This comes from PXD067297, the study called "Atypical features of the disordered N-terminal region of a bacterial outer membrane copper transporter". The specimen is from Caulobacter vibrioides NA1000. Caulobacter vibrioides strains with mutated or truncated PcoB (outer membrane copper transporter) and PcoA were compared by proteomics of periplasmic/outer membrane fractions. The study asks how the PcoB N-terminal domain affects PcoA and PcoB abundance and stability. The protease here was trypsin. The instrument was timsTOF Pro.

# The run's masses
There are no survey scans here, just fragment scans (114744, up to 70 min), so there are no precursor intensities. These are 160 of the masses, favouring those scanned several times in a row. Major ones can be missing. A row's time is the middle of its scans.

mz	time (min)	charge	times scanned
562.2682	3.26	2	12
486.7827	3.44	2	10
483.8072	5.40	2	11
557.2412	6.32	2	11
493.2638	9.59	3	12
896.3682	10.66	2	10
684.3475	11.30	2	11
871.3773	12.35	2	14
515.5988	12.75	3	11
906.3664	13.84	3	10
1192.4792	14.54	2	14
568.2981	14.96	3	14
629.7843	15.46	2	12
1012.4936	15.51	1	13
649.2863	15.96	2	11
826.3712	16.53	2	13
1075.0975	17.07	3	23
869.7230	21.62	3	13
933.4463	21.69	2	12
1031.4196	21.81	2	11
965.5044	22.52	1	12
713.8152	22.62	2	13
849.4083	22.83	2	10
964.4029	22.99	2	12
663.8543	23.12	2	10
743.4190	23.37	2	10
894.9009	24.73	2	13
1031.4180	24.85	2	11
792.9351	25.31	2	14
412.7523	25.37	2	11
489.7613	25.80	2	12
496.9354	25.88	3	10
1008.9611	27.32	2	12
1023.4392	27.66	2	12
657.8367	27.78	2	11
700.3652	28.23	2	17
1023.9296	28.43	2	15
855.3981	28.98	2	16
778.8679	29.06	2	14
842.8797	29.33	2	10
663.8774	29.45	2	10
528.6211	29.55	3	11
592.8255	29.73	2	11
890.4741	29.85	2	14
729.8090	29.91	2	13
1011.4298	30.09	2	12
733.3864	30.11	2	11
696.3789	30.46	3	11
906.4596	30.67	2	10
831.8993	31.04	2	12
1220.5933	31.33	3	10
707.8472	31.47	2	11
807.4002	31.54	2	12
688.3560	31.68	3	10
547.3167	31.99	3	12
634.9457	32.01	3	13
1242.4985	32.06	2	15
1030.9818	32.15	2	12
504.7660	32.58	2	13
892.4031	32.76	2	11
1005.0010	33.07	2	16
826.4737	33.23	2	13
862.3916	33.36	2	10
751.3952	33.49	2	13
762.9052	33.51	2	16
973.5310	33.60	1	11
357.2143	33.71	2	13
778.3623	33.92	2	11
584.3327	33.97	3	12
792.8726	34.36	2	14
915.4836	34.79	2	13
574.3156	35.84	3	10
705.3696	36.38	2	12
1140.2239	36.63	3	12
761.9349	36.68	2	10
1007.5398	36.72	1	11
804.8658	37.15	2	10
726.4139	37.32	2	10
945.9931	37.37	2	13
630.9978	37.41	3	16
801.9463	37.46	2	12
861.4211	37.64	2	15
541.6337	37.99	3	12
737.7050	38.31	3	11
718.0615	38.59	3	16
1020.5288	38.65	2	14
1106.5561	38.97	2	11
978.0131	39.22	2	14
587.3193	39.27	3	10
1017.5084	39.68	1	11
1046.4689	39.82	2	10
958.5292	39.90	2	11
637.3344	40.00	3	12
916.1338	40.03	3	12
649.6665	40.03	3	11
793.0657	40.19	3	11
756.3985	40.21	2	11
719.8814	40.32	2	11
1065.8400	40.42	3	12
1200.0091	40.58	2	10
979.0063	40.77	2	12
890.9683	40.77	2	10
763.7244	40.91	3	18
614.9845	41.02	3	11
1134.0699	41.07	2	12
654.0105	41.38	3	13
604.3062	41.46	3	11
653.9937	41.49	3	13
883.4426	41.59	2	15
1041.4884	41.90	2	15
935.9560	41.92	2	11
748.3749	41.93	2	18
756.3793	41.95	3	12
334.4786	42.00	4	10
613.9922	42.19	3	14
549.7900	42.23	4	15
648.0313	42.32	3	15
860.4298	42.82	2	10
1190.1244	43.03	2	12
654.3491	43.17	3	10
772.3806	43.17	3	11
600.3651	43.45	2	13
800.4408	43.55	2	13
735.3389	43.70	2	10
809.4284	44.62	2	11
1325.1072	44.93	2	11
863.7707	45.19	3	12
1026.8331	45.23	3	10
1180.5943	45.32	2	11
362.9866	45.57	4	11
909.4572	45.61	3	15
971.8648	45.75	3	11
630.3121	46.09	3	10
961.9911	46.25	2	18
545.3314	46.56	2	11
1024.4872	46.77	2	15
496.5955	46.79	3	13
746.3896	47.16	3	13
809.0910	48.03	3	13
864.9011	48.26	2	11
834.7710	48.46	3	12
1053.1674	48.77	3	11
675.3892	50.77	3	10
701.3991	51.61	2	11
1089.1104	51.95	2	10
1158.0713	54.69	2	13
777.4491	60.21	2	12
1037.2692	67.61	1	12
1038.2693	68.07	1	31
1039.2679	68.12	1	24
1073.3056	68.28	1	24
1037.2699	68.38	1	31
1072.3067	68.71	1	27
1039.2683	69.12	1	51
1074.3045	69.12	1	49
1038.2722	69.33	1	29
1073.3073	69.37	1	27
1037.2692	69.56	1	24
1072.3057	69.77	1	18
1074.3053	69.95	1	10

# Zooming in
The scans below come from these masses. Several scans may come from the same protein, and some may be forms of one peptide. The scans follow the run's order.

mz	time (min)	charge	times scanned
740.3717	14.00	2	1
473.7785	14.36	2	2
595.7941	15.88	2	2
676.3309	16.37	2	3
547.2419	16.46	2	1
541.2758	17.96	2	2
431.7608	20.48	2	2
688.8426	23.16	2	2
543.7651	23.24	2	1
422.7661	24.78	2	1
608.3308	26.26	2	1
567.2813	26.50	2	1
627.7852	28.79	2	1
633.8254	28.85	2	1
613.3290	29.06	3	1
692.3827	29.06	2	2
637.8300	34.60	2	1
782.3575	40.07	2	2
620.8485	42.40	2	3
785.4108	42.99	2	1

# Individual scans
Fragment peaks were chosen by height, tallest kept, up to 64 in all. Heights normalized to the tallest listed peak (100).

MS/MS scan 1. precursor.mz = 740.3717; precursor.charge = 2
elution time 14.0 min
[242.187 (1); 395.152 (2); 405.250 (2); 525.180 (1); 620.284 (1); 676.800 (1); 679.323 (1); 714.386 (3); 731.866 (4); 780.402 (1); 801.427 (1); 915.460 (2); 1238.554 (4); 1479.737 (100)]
Identified fragments: b2 = 242.19 | b3 = 405.25 | b5 = 679.32 | y6 = 714.39 | prec-17(2+) = 731.87 | y7 = 801.43 | y8 = 915.46 | y10 = 1238.55 | prec = 1479.74
Call: KIYC[Carbamidomethyl]NSPVTQNR (strong, 90%)
Protein: Glycosyltransferase (CCNA_01066, A0A0H3C6E6)

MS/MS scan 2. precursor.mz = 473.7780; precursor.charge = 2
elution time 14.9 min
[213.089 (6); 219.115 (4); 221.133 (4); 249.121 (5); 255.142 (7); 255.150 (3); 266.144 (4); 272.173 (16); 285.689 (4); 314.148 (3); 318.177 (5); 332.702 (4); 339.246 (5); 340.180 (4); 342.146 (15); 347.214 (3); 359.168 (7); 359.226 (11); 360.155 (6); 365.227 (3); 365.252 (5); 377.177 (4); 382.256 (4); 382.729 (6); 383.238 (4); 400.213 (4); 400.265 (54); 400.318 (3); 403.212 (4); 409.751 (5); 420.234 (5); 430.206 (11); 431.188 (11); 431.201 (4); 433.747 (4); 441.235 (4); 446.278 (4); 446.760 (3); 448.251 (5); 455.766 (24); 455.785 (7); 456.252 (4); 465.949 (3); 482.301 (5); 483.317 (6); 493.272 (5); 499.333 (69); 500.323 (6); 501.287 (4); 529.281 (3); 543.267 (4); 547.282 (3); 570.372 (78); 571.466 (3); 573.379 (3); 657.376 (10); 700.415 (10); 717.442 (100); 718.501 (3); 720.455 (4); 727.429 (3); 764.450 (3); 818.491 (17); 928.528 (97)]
Identified fragments: b2-17 = 213.09 | int. FA = 219.12 | y2-17 = 255.14 | y2 = 272.17 | y5(2+) = 285.69 | b3-18 = 359.17 | y6(2+) = 359.23 | b3-17 = 360.16 | b3 = 377.18 | y3-18 = 382.26 | y3-17 = 383.24 | y3 = 400.27 | y7(2+) = 409.75 | b4-18 = 430.21 | b4-17 = 431.19 | int. FAVK = 446.28 | y4-17 = 482.30 | y4 = 499.33 | b5-18 = 529.28 | b5 = 547.28 | y5 = 570.37 | b6-18 = 657.38 | y6-17 = 700.42 | y6 = 717.44 | y7 = 818.49
Call: QTFAVKPR (very strong, 99%)
Protein: Methyltransferase (CCNA_00554, A0A0H3C5R0)

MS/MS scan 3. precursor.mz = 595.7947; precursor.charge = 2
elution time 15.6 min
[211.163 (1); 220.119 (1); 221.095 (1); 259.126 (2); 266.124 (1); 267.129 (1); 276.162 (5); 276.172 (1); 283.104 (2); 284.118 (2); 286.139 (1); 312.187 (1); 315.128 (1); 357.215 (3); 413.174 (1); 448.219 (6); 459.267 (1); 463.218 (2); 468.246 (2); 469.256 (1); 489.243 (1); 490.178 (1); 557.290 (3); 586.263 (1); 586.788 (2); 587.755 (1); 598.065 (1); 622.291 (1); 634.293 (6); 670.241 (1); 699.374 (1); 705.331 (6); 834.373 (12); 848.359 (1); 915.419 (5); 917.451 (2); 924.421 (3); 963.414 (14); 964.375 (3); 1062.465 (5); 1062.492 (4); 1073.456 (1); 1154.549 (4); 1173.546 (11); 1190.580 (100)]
Identified fragments: y2 = 276.16 | b3 = 357.22 | y4 = 448.22 | b4-18 = 468.25 | b5 = 557.29 | prec-18(2+) = 586.79 | y5 = 634.29 | y6 = 705.33 | y7 = 834.37 | b8 = 915.42 | y8 = 963.41 | y9 = 1062.49 | prec = 1190.58
Call: KVEEAWGDTR (very strong, 99%)
Protein: Methyltransferase (CCNA_00554, A0A0H3C5R0)

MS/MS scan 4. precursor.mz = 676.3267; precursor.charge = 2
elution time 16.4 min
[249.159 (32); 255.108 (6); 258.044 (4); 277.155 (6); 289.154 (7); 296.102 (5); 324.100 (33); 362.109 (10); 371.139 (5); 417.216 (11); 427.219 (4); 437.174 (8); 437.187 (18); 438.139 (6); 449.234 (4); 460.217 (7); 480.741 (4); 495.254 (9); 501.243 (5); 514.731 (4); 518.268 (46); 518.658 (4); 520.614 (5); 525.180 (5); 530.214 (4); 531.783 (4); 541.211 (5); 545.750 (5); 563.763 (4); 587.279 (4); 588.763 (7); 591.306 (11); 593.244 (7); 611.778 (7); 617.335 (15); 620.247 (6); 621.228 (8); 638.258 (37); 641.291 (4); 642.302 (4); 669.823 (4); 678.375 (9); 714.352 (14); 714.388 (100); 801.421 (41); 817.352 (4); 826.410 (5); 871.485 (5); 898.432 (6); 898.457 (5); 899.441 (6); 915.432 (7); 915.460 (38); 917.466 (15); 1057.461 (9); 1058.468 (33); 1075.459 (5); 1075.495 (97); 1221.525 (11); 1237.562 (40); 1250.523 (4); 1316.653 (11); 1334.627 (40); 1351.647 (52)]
Against scan 1, the neutral mass is about 128.09 Da lighter. Recurring here: that scan's y6, y7 and y8. Moved by the same mass: scan 1's b3 to 277.16 (b2 here).
Identified fragments: a2 = 249.16 | b2 = 277.16 | int. YC[Carbamidomethyl] = 324.10 | y3 = 417.22 | b3 = 437.19 | y8-18(2+) = 449.23 | y4-17 = 501.24 | y4 = 518.27 | y5 = 617.34 | b5-18 = 620.25 | b5-17 = 621.23 | b5 = 638.26 | y6 = 714.39 | y7 = 801.42 | b7-17 = 817.35 | y8-17 = 898.43 | y8-17 M+1 = 899.44 | y8 = 915.46 | y9-17 = 1058.47 | y9 = 1075.50 | y10-17 = 1221.53 | prec = 1351.65
Call: IYC[Carbamidomethyl]NSPVTQNR (very strong, 99%)
Protein: Glycosyltransferase (CCNA_01066, A0A0H3C6E6)

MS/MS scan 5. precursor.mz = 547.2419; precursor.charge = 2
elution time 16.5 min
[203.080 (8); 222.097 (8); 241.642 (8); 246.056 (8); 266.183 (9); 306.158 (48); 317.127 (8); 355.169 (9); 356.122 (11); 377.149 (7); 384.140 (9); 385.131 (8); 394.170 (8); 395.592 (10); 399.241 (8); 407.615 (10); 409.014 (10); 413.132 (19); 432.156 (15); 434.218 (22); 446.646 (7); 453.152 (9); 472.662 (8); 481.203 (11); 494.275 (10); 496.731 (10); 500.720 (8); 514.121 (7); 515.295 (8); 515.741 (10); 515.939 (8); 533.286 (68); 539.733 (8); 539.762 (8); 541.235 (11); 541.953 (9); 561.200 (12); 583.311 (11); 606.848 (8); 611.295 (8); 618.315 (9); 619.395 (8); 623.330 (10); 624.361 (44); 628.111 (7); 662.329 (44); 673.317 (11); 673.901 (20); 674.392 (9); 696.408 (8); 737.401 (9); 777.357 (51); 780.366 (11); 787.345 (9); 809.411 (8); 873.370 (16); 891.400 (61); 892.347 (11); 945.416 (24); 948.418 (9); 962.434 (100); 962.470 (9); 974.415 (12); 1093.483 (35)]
Identified fragments: y2 = 306.16 | b3 = 317.13 | b4 = 432.16 | y3 = 434.22 | y4 = 533.29 | b5 = 561.20 | y5 = 662.33 | y6 = 777.36 | y7 = 891.40 | y8-17 = 945.42 | y8 = 962.43 | prec = 1093.48
Call: MANDEVQMR (very strong, 99%)
Protein: DNA methyltransferase CcrM (ccrMIM, B8GZ33)

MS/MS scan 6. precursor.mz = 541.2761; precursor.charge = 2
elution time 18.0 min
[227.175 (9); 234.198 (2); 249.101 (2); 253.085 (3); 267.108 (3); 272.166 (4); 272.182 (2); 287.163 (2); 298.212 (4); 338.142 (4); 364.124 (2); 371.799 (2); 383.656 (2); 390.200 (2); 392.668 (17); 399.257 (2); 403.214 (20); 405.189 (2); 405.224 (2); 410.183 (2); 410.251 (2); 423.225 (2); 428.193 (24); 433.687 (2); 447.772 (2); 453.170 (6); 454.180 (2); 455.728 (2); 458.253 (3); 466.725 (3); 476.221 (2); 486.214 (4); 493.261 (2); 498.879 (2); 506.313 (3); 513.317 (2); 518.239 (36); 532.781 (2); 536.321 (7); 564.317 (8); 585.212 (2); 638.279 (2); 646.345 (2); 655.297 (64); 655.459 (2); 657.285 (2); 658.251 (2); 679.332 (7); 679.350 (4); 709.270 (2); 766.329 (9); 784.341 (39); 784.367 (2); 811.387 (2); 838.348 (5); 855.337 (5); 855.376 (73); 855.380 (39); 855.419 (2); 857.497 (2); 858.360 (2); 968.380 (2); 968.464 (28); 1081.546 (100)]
Identified fragments: b2 = 227.18 | int. EH = 267.11 | y2 = 272.17 | b3 = 298.21 | y6(2+) = 392.67 | y3 = 403.21 | y7(2+) = 428.19 | int. AEHD = 453.17 | y8-17(2+) = 476.22 | y4 = 518.24 | a5 = 536.32 | b5 = 564.32 | y5-17 = 638.28 | y5 = 655.30 | b6 = 679.33 | y6-18 = 766.33 | y6 = 784.34 | y7-17 = 838.35 | y7 = 855.38 | y8 = 968.46 | prec = 1081.55
Call: LIAEHDMPR (very strong, 99%)
Protein: Myo-inositol catabolism protein IolB (iolB, A0A0H3C7W4)

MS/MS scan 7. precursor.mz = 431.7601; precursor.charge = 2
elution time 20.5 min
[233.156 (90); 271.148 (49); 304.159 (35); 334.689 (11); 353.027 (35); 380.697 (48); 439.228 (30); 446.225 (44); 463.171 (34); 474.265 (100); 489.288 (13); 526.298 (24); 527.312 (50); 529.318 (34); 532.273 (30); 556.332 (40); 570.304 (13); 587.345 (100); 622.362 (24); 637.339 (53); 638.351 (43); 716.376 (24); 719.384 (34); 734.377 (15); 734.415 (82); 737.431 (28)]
Identified fragments: y2 = 304.16 | y4 = 474.27 | y5 = 587.35 | y6 = 734.42
Call: KFIGIER (strong, 95%)
Protein: DNA methyltransferase CcrM (ccrMIM, B8GZ33)

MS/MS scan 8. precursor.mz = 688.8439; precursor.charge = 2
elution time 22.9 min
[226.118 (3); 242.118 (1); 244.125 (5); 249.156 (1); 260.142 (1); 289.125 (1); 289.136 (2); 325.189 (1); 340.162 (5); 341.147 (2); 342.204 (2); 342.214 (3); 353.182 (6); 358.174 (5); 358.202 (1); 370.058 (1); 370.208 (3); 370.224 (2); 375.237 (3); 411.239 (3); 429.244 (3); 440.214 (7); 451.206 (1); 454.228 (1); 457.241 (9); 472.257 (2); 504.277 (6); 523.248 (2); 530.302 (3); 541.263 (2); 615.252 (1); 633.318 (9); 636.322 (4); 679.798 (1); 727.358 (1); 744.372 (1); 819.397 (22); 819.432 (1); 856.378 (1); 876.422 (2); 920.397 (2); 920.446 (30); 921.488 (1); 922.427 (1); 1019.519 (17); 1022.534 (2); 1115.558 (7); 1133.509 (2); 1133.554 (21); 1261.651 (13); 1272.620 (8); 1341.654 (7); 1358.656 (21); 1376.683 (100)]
Identified fragments: b2-18 = 226.12 | b2 = 244.13 | b3-18 = 340.16 | b3-17 = 341.15 | int. KNV = 342.21 | b3 = 358.17 | y3-17 = 358.20 | y3 = 375.24 | a4 = 429.24 | b4-17 = 440.21 | b4 = 457.24 | y4 = 504.28 | b5-17 = 541.26 | y5 = 633.32 | b6 = 744.37 | y6 = 819.40 | b7-17 = 856.38 | y7 = 920.45 | y8 = 1019.52 | y9-18 = 1115.56 | y9 = 1133.55 | y10 = 1261.65 | prec = 1376.68
Call: DKNVTWEETVR (very strong, 99%)
Protein: Glycosyltransferase (CCNA_01066, A0A0H3C6E6)

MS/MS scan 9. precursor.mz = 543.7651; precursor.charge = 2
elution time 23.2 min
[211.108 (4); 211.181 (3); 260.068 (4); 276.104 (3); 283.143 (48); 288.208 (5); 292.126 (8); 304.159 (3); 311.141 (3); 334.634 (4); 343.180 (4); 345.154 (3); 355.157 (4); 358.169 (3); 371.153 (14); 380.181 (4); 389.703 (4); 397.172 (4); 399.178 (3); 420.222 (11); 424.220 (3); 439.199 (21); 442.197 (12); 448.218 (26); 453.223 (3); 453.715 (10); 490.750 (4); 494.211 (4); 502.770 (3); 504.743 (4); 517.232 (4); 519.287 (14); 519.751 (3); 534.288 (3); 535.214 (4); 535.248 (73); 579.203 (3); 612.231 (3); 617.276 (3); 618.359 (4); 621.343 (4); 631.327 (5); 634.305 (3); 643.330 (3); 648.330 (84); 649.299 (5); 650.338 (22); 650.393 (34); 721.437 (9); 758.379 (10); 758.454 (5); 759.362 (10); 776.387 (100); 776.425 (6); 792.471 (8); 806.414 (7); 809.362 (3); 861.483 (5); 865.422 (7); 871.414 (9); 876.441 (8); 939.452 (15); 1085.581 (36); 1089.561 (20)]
Identified fragments: a2 = 283.14 | b2 = 311.14 | y7-17(2+) = 380.18 | b3 = 439.20 | y4 = 448.22 | y5-18 = 517.23 | y5 = 535.25 | y6 = 648.33 | y7-18 = 758.38 | y7-17 = 759.36 | y7 = 776.39 | y8 = 939.45
Call: FYQLSSEGR (very strong, 99%)
Protein: PadR-family transcriptional regulator (CCNA_03064, A0A0H3CBB0)

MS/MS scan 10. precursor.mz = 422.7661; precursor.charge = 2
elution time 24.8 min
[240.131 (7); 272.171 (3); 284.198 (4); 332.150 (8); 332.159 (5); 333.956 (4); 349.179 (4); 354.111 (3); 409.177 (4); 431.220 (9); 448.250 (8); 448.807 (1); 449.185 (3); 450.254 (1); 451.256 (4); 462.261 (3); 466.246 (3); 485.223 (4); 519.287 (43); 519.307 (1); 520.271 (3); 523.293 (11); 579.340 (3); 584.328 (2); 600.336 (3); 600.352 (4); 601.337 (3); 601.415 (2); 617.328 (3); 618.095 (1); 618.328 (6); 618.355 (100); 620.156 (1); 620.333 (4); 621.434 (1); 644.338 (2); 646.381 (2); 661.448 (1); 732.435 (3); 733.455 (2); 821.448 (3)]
Identified fragments: int. IVA = 284.20 | y3-17 = 332.16 | y3 = 349.18 | y4-17 = 431.22 | y4 = 448.25 | y5 = 519.29 | y6-18 = 600.35 | y6-17 = 601.34 | y6 = 618.36
Call: LIVAVSSR (very strong, 99%)
Protein: Methyltransferase (CCNA_00554, A0A0H3C5R0)

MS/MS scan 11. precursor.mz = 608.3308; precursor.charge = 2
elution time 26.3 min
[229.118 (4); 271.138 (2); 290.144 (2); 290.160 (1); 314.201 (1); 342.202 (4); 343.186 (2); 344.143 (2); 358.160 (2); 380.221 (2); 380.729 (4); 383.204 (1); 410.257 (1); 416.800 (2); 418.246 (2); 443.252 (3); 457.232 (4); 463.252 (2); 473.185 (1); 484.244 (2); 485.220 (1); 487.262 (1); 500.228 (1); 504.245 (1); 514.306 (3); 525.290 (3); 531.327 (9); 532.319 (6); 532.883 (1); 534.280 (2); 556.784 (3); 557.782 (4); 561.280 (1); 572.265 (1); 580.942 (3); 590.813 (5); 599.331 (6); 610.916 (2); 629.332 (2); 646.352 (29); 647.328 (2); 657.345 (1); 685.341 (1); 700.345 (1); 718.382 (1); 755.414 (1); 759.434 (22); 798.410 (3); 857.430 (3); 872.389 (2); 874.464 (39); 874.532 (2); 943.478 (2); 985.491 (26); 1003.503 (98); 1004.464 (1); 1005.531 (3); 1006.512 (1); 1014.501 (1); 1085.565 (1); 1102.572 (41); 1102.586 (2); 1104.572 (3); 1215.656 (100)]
Identified fragments: int. VE = 229.12 | y2 = 290.14 | b3 = 342.20 | int. VED = 344.14 | int. EDL = 358.16 | y6(2+) = 380.22 | y3 = 418.25 | b4 = 457.23 | int. EDLD = 473.19 | y4 = 531.33 | prec-18(2+) = 599.33 | y5-17 = 629.33 | y5 = 646.35 | a6 = 657.35 | b6 = 685.34 | y6 = 759.43 | y7-17 = 857.43 | y7 = 874.46 | y8-18 = 985.49 | y8 = 1003.50 | y9 = 1102.57 | prec = 1215.66
Call: LVEDLDLKDR (very strong, 99%)
Protein: Glycosyltransferase (CCNA_01066, A0A0H3C6E6)

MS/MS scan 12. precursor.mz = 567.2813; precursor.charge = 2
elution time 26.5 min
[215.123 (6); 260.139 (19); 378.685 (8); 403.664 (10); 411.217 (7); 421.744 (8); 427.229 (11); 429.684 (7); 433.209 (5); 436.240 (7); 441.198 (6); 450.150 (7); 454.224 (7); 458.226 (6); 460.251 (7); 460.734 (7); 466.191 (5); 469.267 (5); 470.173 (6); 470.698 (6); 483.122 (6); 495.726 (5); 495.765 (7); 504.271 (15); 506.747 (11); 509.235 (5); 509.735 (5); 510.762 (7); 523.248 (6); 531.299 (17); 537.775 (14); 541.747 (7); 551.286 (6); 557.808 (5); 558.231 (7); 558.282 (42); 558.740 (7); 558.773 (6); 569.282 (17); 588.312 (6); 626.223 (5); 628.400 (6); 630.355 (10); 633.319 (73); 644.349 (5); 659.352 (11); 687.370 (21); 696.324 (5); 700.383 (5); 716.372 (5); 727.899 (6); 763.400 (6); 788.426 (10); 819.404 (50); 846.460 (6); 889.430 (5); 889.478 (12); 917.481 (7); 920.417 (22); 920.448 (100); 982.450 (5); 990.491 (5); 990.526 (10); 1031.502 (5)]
Relative to scan 8, this peptide measures about 243.13 Da lighter. Recurring here: scan 8's y4, y5, y6 and y7.
Identified fragments: y7(2+) = 460.73 | y4 = 504.27 | prec-18(2+) = 558.28 | prec-17(2+) = 558.77 | y5 = 633.32 | y6 = 819.40 | y7 = 920.45
Call: NVTWEETVR (very strong, 99%)
Protein: Glycosyltransferase (CCNA_01066, A0A0H3C6E6)

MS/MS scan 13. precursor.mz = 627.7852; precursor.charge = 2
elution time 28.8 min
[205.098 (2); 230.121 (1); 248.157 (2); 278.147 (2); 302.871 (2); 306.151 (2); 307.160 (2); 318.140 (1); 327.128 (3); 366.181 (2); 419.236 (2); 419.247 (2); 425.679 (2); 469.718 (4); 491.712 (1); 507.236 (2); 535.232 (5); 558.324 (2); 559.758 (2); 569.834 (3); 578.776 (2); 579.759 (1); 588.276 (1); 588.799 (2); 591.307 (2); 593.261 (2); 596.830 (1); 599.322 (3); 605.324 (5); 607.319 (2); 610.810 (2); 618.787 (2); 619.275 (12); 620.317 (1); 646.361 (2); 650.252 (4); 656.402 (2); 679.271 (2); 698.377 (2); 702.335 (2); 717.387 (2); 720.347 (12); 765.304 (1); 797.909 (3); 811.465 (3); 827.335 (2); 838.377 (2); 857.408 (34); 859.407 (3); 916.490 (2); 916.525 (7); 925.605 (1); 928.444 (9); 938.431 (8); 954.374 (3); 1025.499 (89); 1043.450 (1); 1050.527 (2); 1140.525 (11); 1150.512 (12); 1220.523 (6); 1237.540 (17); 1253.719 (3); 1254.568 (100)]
Identified fragments: b3 = 327.13 | y3 = 419.25 | b5 = 535.23 | y4 = 605.32 | prec-18(2+) = 618.79 | prec-17(2+) = 619.28 | b6 = 650.25 | y5-18 = 702.34 | y5 = 720.35 | y6 = 857.41 | y7 = 928.44 | y8 = 1025.50 | y9 = 1140.53 | prec = 1254.57
Call: NDPAHDWIMR (very strong, 99%)
Protein: Myo-inositol catabolism protein IolB (iolB, A0A0H3C7W4)

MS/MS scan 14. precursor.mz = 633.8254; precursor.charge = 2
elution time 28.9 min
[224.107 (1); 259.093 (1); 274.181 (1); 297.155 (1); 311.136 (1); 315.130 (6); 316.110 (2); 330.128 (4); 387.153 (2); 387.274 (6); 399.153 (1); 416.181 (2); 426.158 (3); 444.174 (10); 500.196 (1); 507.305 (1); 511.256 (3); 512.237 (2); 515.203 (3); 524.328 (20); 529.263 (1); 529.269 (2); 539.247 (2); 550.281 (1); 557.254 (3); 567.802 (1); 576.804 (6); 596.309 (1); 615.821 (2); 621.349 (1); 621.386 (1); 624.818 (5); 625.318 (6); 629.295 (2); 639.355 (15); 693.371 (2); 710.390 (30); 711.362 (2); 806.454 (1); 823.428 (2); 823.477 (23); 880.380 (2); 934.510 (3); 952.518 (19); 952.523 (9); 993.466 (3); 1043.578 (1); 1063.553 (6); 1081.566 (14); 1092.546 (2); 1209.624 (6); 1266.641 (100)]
Identified fragments: int. EE = 259.09 | b4 = 315.13 | int. AEE = 330.13 | int. GAEE = 387.15 | y3 = 387.27 | a5 = 416.18 | b5-18 = 426.16 | b5 = 444.17 | y4-17 = 507.31 | y4 = 524.33 | a6 = 529.26 | b6-18 = 539.25 | b6 = 557.25 | y10-18(2+) = 567.80 | y10(2+) = 576.80 | y11-18(2+) = 596.31 | y5-18 = 621.35 | prec-18(2+) = 624.82 | prec-17(2+) = 625.32 | y5 = 639.36 | y6-17 = 693.37 | y6 = 710.39 | y7-17 = 806.45 | y7 = 823.48 | b9 = 880.38 | y8-18 = 934.51 | y8 = 952.52 | b10 = 993.47 | y9-18 = 1063.55 | y9 = 1081.57 | b11 = 1092.55 | y11 = 1209.62 | prec = 1266.64
Call: GGAEELADHLVR (very strong, 99%)
Protein: Glycosyltransferase (CCNA_01066, A0A0H3C6E6)

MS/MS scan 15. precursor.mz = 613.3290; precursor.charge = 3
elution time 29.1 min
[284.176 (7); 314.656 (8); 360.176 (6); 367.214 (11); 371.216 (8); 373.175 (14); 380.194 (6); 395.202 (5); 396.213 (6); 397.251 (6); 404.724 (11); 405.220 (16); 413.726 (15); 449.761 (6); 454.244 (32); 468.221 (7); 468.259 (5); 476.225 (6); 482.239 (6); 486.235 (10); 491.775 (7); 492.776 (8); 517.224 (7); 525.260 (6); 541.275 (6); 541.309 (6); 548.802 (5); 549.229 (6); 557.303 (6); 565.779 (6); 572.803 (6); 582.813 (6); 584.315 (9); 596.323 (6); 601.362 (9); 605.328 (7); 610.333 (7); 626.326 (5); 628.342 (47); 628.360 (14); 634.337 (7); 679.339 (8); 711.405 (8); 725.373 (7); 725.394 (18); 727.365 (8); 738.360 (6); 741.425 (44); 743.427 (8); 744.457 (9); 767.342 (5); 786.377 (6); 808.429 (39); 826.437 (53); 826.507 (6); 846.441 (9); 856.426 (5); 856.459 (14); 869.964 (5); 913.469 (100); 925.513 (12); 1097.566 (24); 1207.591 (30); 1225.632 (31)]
Identified fragments: y2 = 284.18 | y7(2+) = 371.22 | int. DGSI = 373.18 | int. GSIH = 395.20 | y3 = 397.25 | b8-18(2+) = 404.72 | b8(2+) = 413.73 | b9-18(2+) = 454.24 | b4 = 468.26 | b10(2+) = 491.78 | y5 = 541.31 | y11(2+) = 557.30 | y12-17(2+) = 605.33 | y6-18 = 610.33 | y6 = 628.34 | b7 = 725.39 | y7 = 741.43 | b8-18 = 808.43 | b8 = 826.44 | b17(2+) = 846.44 | y8 = 856.46 | y17(2+) = 869.96 | y9 = 913.47 | b9 = 925.51 | b11 = 1097.57
Call: VRPDGSITVGDLSGSIHK (very strong, 99%)
Protein: DNA methyltransferase CcrM (ccrMIM, B8GZ33)

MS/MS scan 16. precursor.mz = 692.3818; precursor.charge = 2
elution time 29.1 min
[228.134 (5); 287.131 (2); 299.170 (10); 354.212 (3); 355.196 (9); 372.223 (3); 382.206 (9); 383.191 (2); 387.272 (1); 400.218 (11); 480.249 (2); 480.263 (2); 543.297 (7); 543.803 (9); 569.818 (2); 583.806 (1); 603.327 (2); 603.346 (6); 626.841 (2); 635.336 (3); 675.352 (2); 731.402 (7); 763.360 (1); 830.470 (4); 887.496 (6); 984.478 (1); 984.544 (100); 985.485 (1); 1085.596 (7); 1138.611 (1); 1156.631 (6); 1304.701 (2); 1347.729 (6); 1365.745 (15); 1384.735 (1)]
Identified fragments: b2 = 228.13 | b3 = 299.17 | int. TPGV = 355.20 | a4 = 372.22 | b4-18 = 382.21 | b4-17 = 383.19 | y3 = 387.27 | b4 = 400.22 | b5-17 = 480.25 | y10(2+) = 543.30 | y10(2+) M+1 = 543.80 | y11-18(2+) = 569.82 | y5 = 603.35 | y12-18(2+) = 626.84 | y6 = 731.40 | y7 = 830.47 | y8 = 887.50 | y9 = 984.54 | y10 = 1085.60 | y11-18 = 1138.61 | y11 = 1156.63
Call: LNATPGVQSELVR (very strong, 99%)
Protein: Glycosyltransferase (CCNA_01066, A0A0H3C6E6)

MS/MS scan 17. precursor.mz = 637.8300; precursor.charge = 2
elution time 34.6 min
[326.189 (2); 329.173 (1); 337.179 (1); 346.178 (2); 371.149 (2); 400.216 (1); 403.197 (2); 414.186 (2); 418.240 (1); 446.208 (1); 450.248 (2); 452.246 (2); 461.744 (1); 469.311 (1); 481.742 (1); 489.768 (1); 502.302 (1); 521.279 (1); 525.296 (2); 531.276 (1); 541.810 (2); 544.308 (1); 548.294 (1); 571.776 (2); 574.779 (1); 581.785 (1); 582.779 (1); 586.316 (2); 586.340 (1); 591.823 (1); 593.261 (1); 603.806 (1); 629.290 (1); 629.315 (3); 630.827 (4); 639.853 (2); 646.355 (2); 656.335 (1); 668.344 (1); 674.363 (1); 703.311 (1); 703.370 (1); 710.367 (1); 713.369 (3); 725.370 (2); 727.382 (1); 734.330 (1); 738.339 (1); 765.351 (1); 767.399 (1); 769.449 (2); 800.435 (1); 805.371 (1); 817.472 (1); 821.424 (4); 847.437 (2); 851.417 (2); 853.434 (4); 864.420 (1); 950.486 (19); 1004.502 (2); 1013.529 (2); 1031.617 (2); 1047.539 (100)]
Identified fragments: y3 = 450.25 | y4 = 521.28 | y5 = 668.34 | y6 = 725.37 | y7 = 853.43 | y8 = 950.49 | y9 = 1047.54
Call: LNPPQGFAFQR (strong, 90%)
Protein: Myo-inositol catabolism protein IolB (iolB, A0A0H3C7W4)

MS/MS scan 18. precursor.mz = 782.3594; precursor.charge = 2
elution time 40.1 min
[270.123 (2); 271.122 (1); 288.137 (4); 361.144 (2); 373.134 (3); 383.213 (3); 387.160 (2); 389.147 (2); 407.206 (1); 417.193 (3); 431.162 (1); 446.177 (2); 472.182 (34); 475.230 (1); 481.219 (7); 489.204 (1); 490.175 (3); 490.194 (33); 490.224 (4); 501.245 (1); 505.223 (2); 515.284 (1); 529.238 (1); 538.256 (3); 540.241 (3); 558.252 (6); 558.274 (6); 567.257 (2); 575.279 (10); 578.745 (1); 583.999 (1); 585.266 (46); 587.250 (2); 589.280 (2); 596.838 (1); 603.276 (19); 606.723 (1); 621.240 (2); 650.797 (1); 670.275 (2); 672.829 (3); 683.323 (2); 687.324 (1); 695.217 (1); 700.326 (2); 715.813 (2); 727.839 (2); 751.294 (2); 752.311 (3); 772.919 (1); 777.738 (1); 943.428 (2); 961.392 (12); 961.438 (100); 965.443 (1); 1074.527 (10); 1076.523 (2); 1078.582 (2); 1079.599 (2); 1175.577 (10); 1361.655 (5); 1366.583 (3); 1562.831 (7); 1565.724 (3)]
Identified fragments: a3 = 361.14 | b3 = 389.15 | b4-18 = 472.18 | y8(2+) = 481.22 | b4 = 490.19 | y4 = 490.22 | a5 = 575.28 | b5-18 = 585.27 | b5 = 603.28 | y11-17(2+) = 672.83 | b6 = 700.33 | y6 = 751.29 | y8-18 = 943.43 | y8 = 961.44 | y9 = 1074.53 | y10 = 1175.58 | y11 = 1361.66
Call: SDWTIPLC[Carbamidomethyl]TGEER (very strong, 99%)
Protein: DNA methyltransferase CcrM (ccrMIM, B8GZ33)

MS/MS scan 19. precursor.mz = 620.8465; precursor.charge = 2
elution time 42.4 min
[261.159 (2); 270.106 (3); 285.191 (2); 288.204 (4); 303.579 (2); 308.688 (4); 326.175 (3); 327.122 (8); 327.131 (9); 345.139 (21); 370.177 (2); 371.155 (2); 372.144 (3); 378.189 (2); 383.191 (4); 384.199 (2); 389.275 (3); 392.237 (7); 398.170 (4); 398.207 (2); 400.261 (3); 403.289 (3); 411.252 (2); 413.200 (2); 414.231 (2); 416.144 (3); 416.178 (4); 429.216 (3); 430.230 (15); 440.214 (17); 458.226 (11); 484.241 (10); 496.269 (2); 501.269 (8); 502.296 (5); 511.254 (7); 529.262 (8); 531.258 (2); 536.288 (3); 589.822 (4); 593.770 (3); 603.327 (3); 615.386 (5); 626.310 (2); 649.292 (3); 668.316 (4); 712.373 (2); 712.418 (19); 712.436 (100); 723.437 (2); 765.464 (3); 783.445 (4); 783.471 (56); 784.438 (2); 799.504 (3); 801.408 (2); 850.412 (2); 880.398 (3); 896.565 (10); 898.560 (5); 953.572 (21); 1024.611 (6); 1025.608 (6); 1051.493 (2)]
Identified fragments: b3-18 = 270.11 | y2 = 288.20 | b4-18 = 327.13 | b4 = 345.14 | y7(2+) = 392.24 | a5 = 430.23 | b5-18 = 440.21 | b5 = 458.23 | a6 = 501.27 | y4 = 502.30 | b6-18 = 511.25 | b6 = 529.26 | y5 = 615.39 | b7 = 626.31 | y6 = 712.44 | y7-18 = 765.46 | y7 = 783.47 | y8 = 896.57 | y9 = 953.57 | y10 = 1024.61 | y10 M+1 = 1025.61
Call: TDAGLAPIDVLR (very strong, 99%)
Protein: DNA methyltransferase CcrM (ccrMIM, B8GZ33)

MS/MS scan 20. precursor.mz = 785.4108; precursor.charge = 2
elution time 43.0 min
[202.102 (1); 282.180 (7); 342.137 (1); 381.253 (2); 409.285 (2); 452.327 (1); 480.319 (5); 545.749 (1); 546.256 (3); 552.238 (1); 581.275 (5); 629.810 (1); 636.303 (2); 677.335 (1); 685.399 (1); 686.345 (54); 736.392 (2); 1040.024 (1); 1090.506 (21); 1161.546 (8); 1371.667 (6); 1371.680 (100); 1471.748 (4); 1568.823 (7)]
Identified fragments: int. PIA = 282.18 | int. VPIA = 381.25 | b4 = 409.29 | a5 = 452.33 | b5 = 480.32 | y11(2+) = 581.28 | y6 = 636.30 | y13-18(2+) = 677.34 | y13(2+) = 686.35 | y10 = 1090.51 | y11 = 1161.55 | y13 = 1371.68
Call: VVPIAPEDLDVMGSK (strong, 90%)
Protein: DNA methyltransferase CcrM (ccrMIM, B8GZ33)

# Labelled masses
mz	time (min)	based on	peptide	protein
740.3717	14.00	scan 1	KIYC[Carbamidomethyl]NSPVTQNR	Glycosyltransferase (A0A0H3C6E6)
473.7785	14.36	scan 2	QTFAVKPR	Methyltransferase (A0A0H3C5R0)
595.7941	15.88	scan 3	KVEEAWGDTR	Methyltransferase (A0A0H3C5R0)
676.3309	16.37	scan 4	IYC[Carbamidomethyl]NSPVTQNR	Glycosyltransferase (A0A0H3C6E6)
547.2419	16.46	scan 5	MANDEVQMR	ccrMIM
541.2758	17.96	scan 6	LIAEHDMPR	iolB
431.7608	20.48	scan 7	KFIGIER	ccrMIM
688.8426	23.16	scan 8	DKNVTWEETVR	Glycosyltransferase (A0A0H3C6E6)
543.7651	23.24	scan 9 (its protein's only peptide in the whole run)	FYQLSSEGR	PadR-family transcriptional regulator (A0A0H3CBB0) (rests on one peptide)
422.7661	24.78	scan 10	LIVAVSSR	Methyltransferase (A0A0H3C5R0)
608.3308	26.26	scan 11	LVEDLDLKDR	Glycosyltransferase (A0A0H3C6E6)
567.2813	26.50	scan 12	NVTWEETVR	Glycosyltransferase (A0A0H3C6E6)
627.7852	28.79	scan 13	NDPAHDWIMR	iolB
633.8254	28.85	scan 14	GGAEELADHLVR	Glycosyltransferase (A0A0H3C6E6)
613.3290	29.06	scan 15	VRPDGSITVGDLSGSIHK	ccrMIM
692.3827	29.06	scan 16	LNATPGVQSELVR	Glycosyltransferase (A0A0H3C6E6)
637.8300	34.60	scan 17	LNPPQGFAFQR	iolB
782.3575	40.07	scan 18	SDWTIPLC[Carbamidomethyl]TGEER	ccrMIM
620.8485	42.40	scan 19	TDAGLAPIDVLR	ccrMIM
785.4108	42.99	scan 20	VVPIAPEDLDVMGSK	ccrMIM

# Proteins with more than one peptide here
- Scans 1, 4, 8, 11, 12, 14 and 16: 7 peptides of Glycosyltransferase (CCNA_01066, A0A0H3C6E6). These scans cover residues 15-26, 28-40, 132-143, 220-229 and 331-341 of its 345 residues.
- Scans 2, 3 and 10: 3 peptides of Methyltransferase (CCNA_00554, A0A0H3C5R0). These scans cover residues 27-36, 128-135 and 213-220 of its 268 residues.
- Scans 5, 7, 15, 18, 19 and 20: 6 peptides of DNA methyltransferase CcrM (ccrMIM, B8GZ33). These scans cover residues 158-179, 232-238, 253-267, 301-318 and 339-350 of its 358 residues.
- Scans 6, 13 and 17: 3 peptides of Myo-inositol catabolism protein IolB (iolB, A0A0H3C7W4). These scans cover residues 122-130, 194-204 and 258-267 of its 269 residues.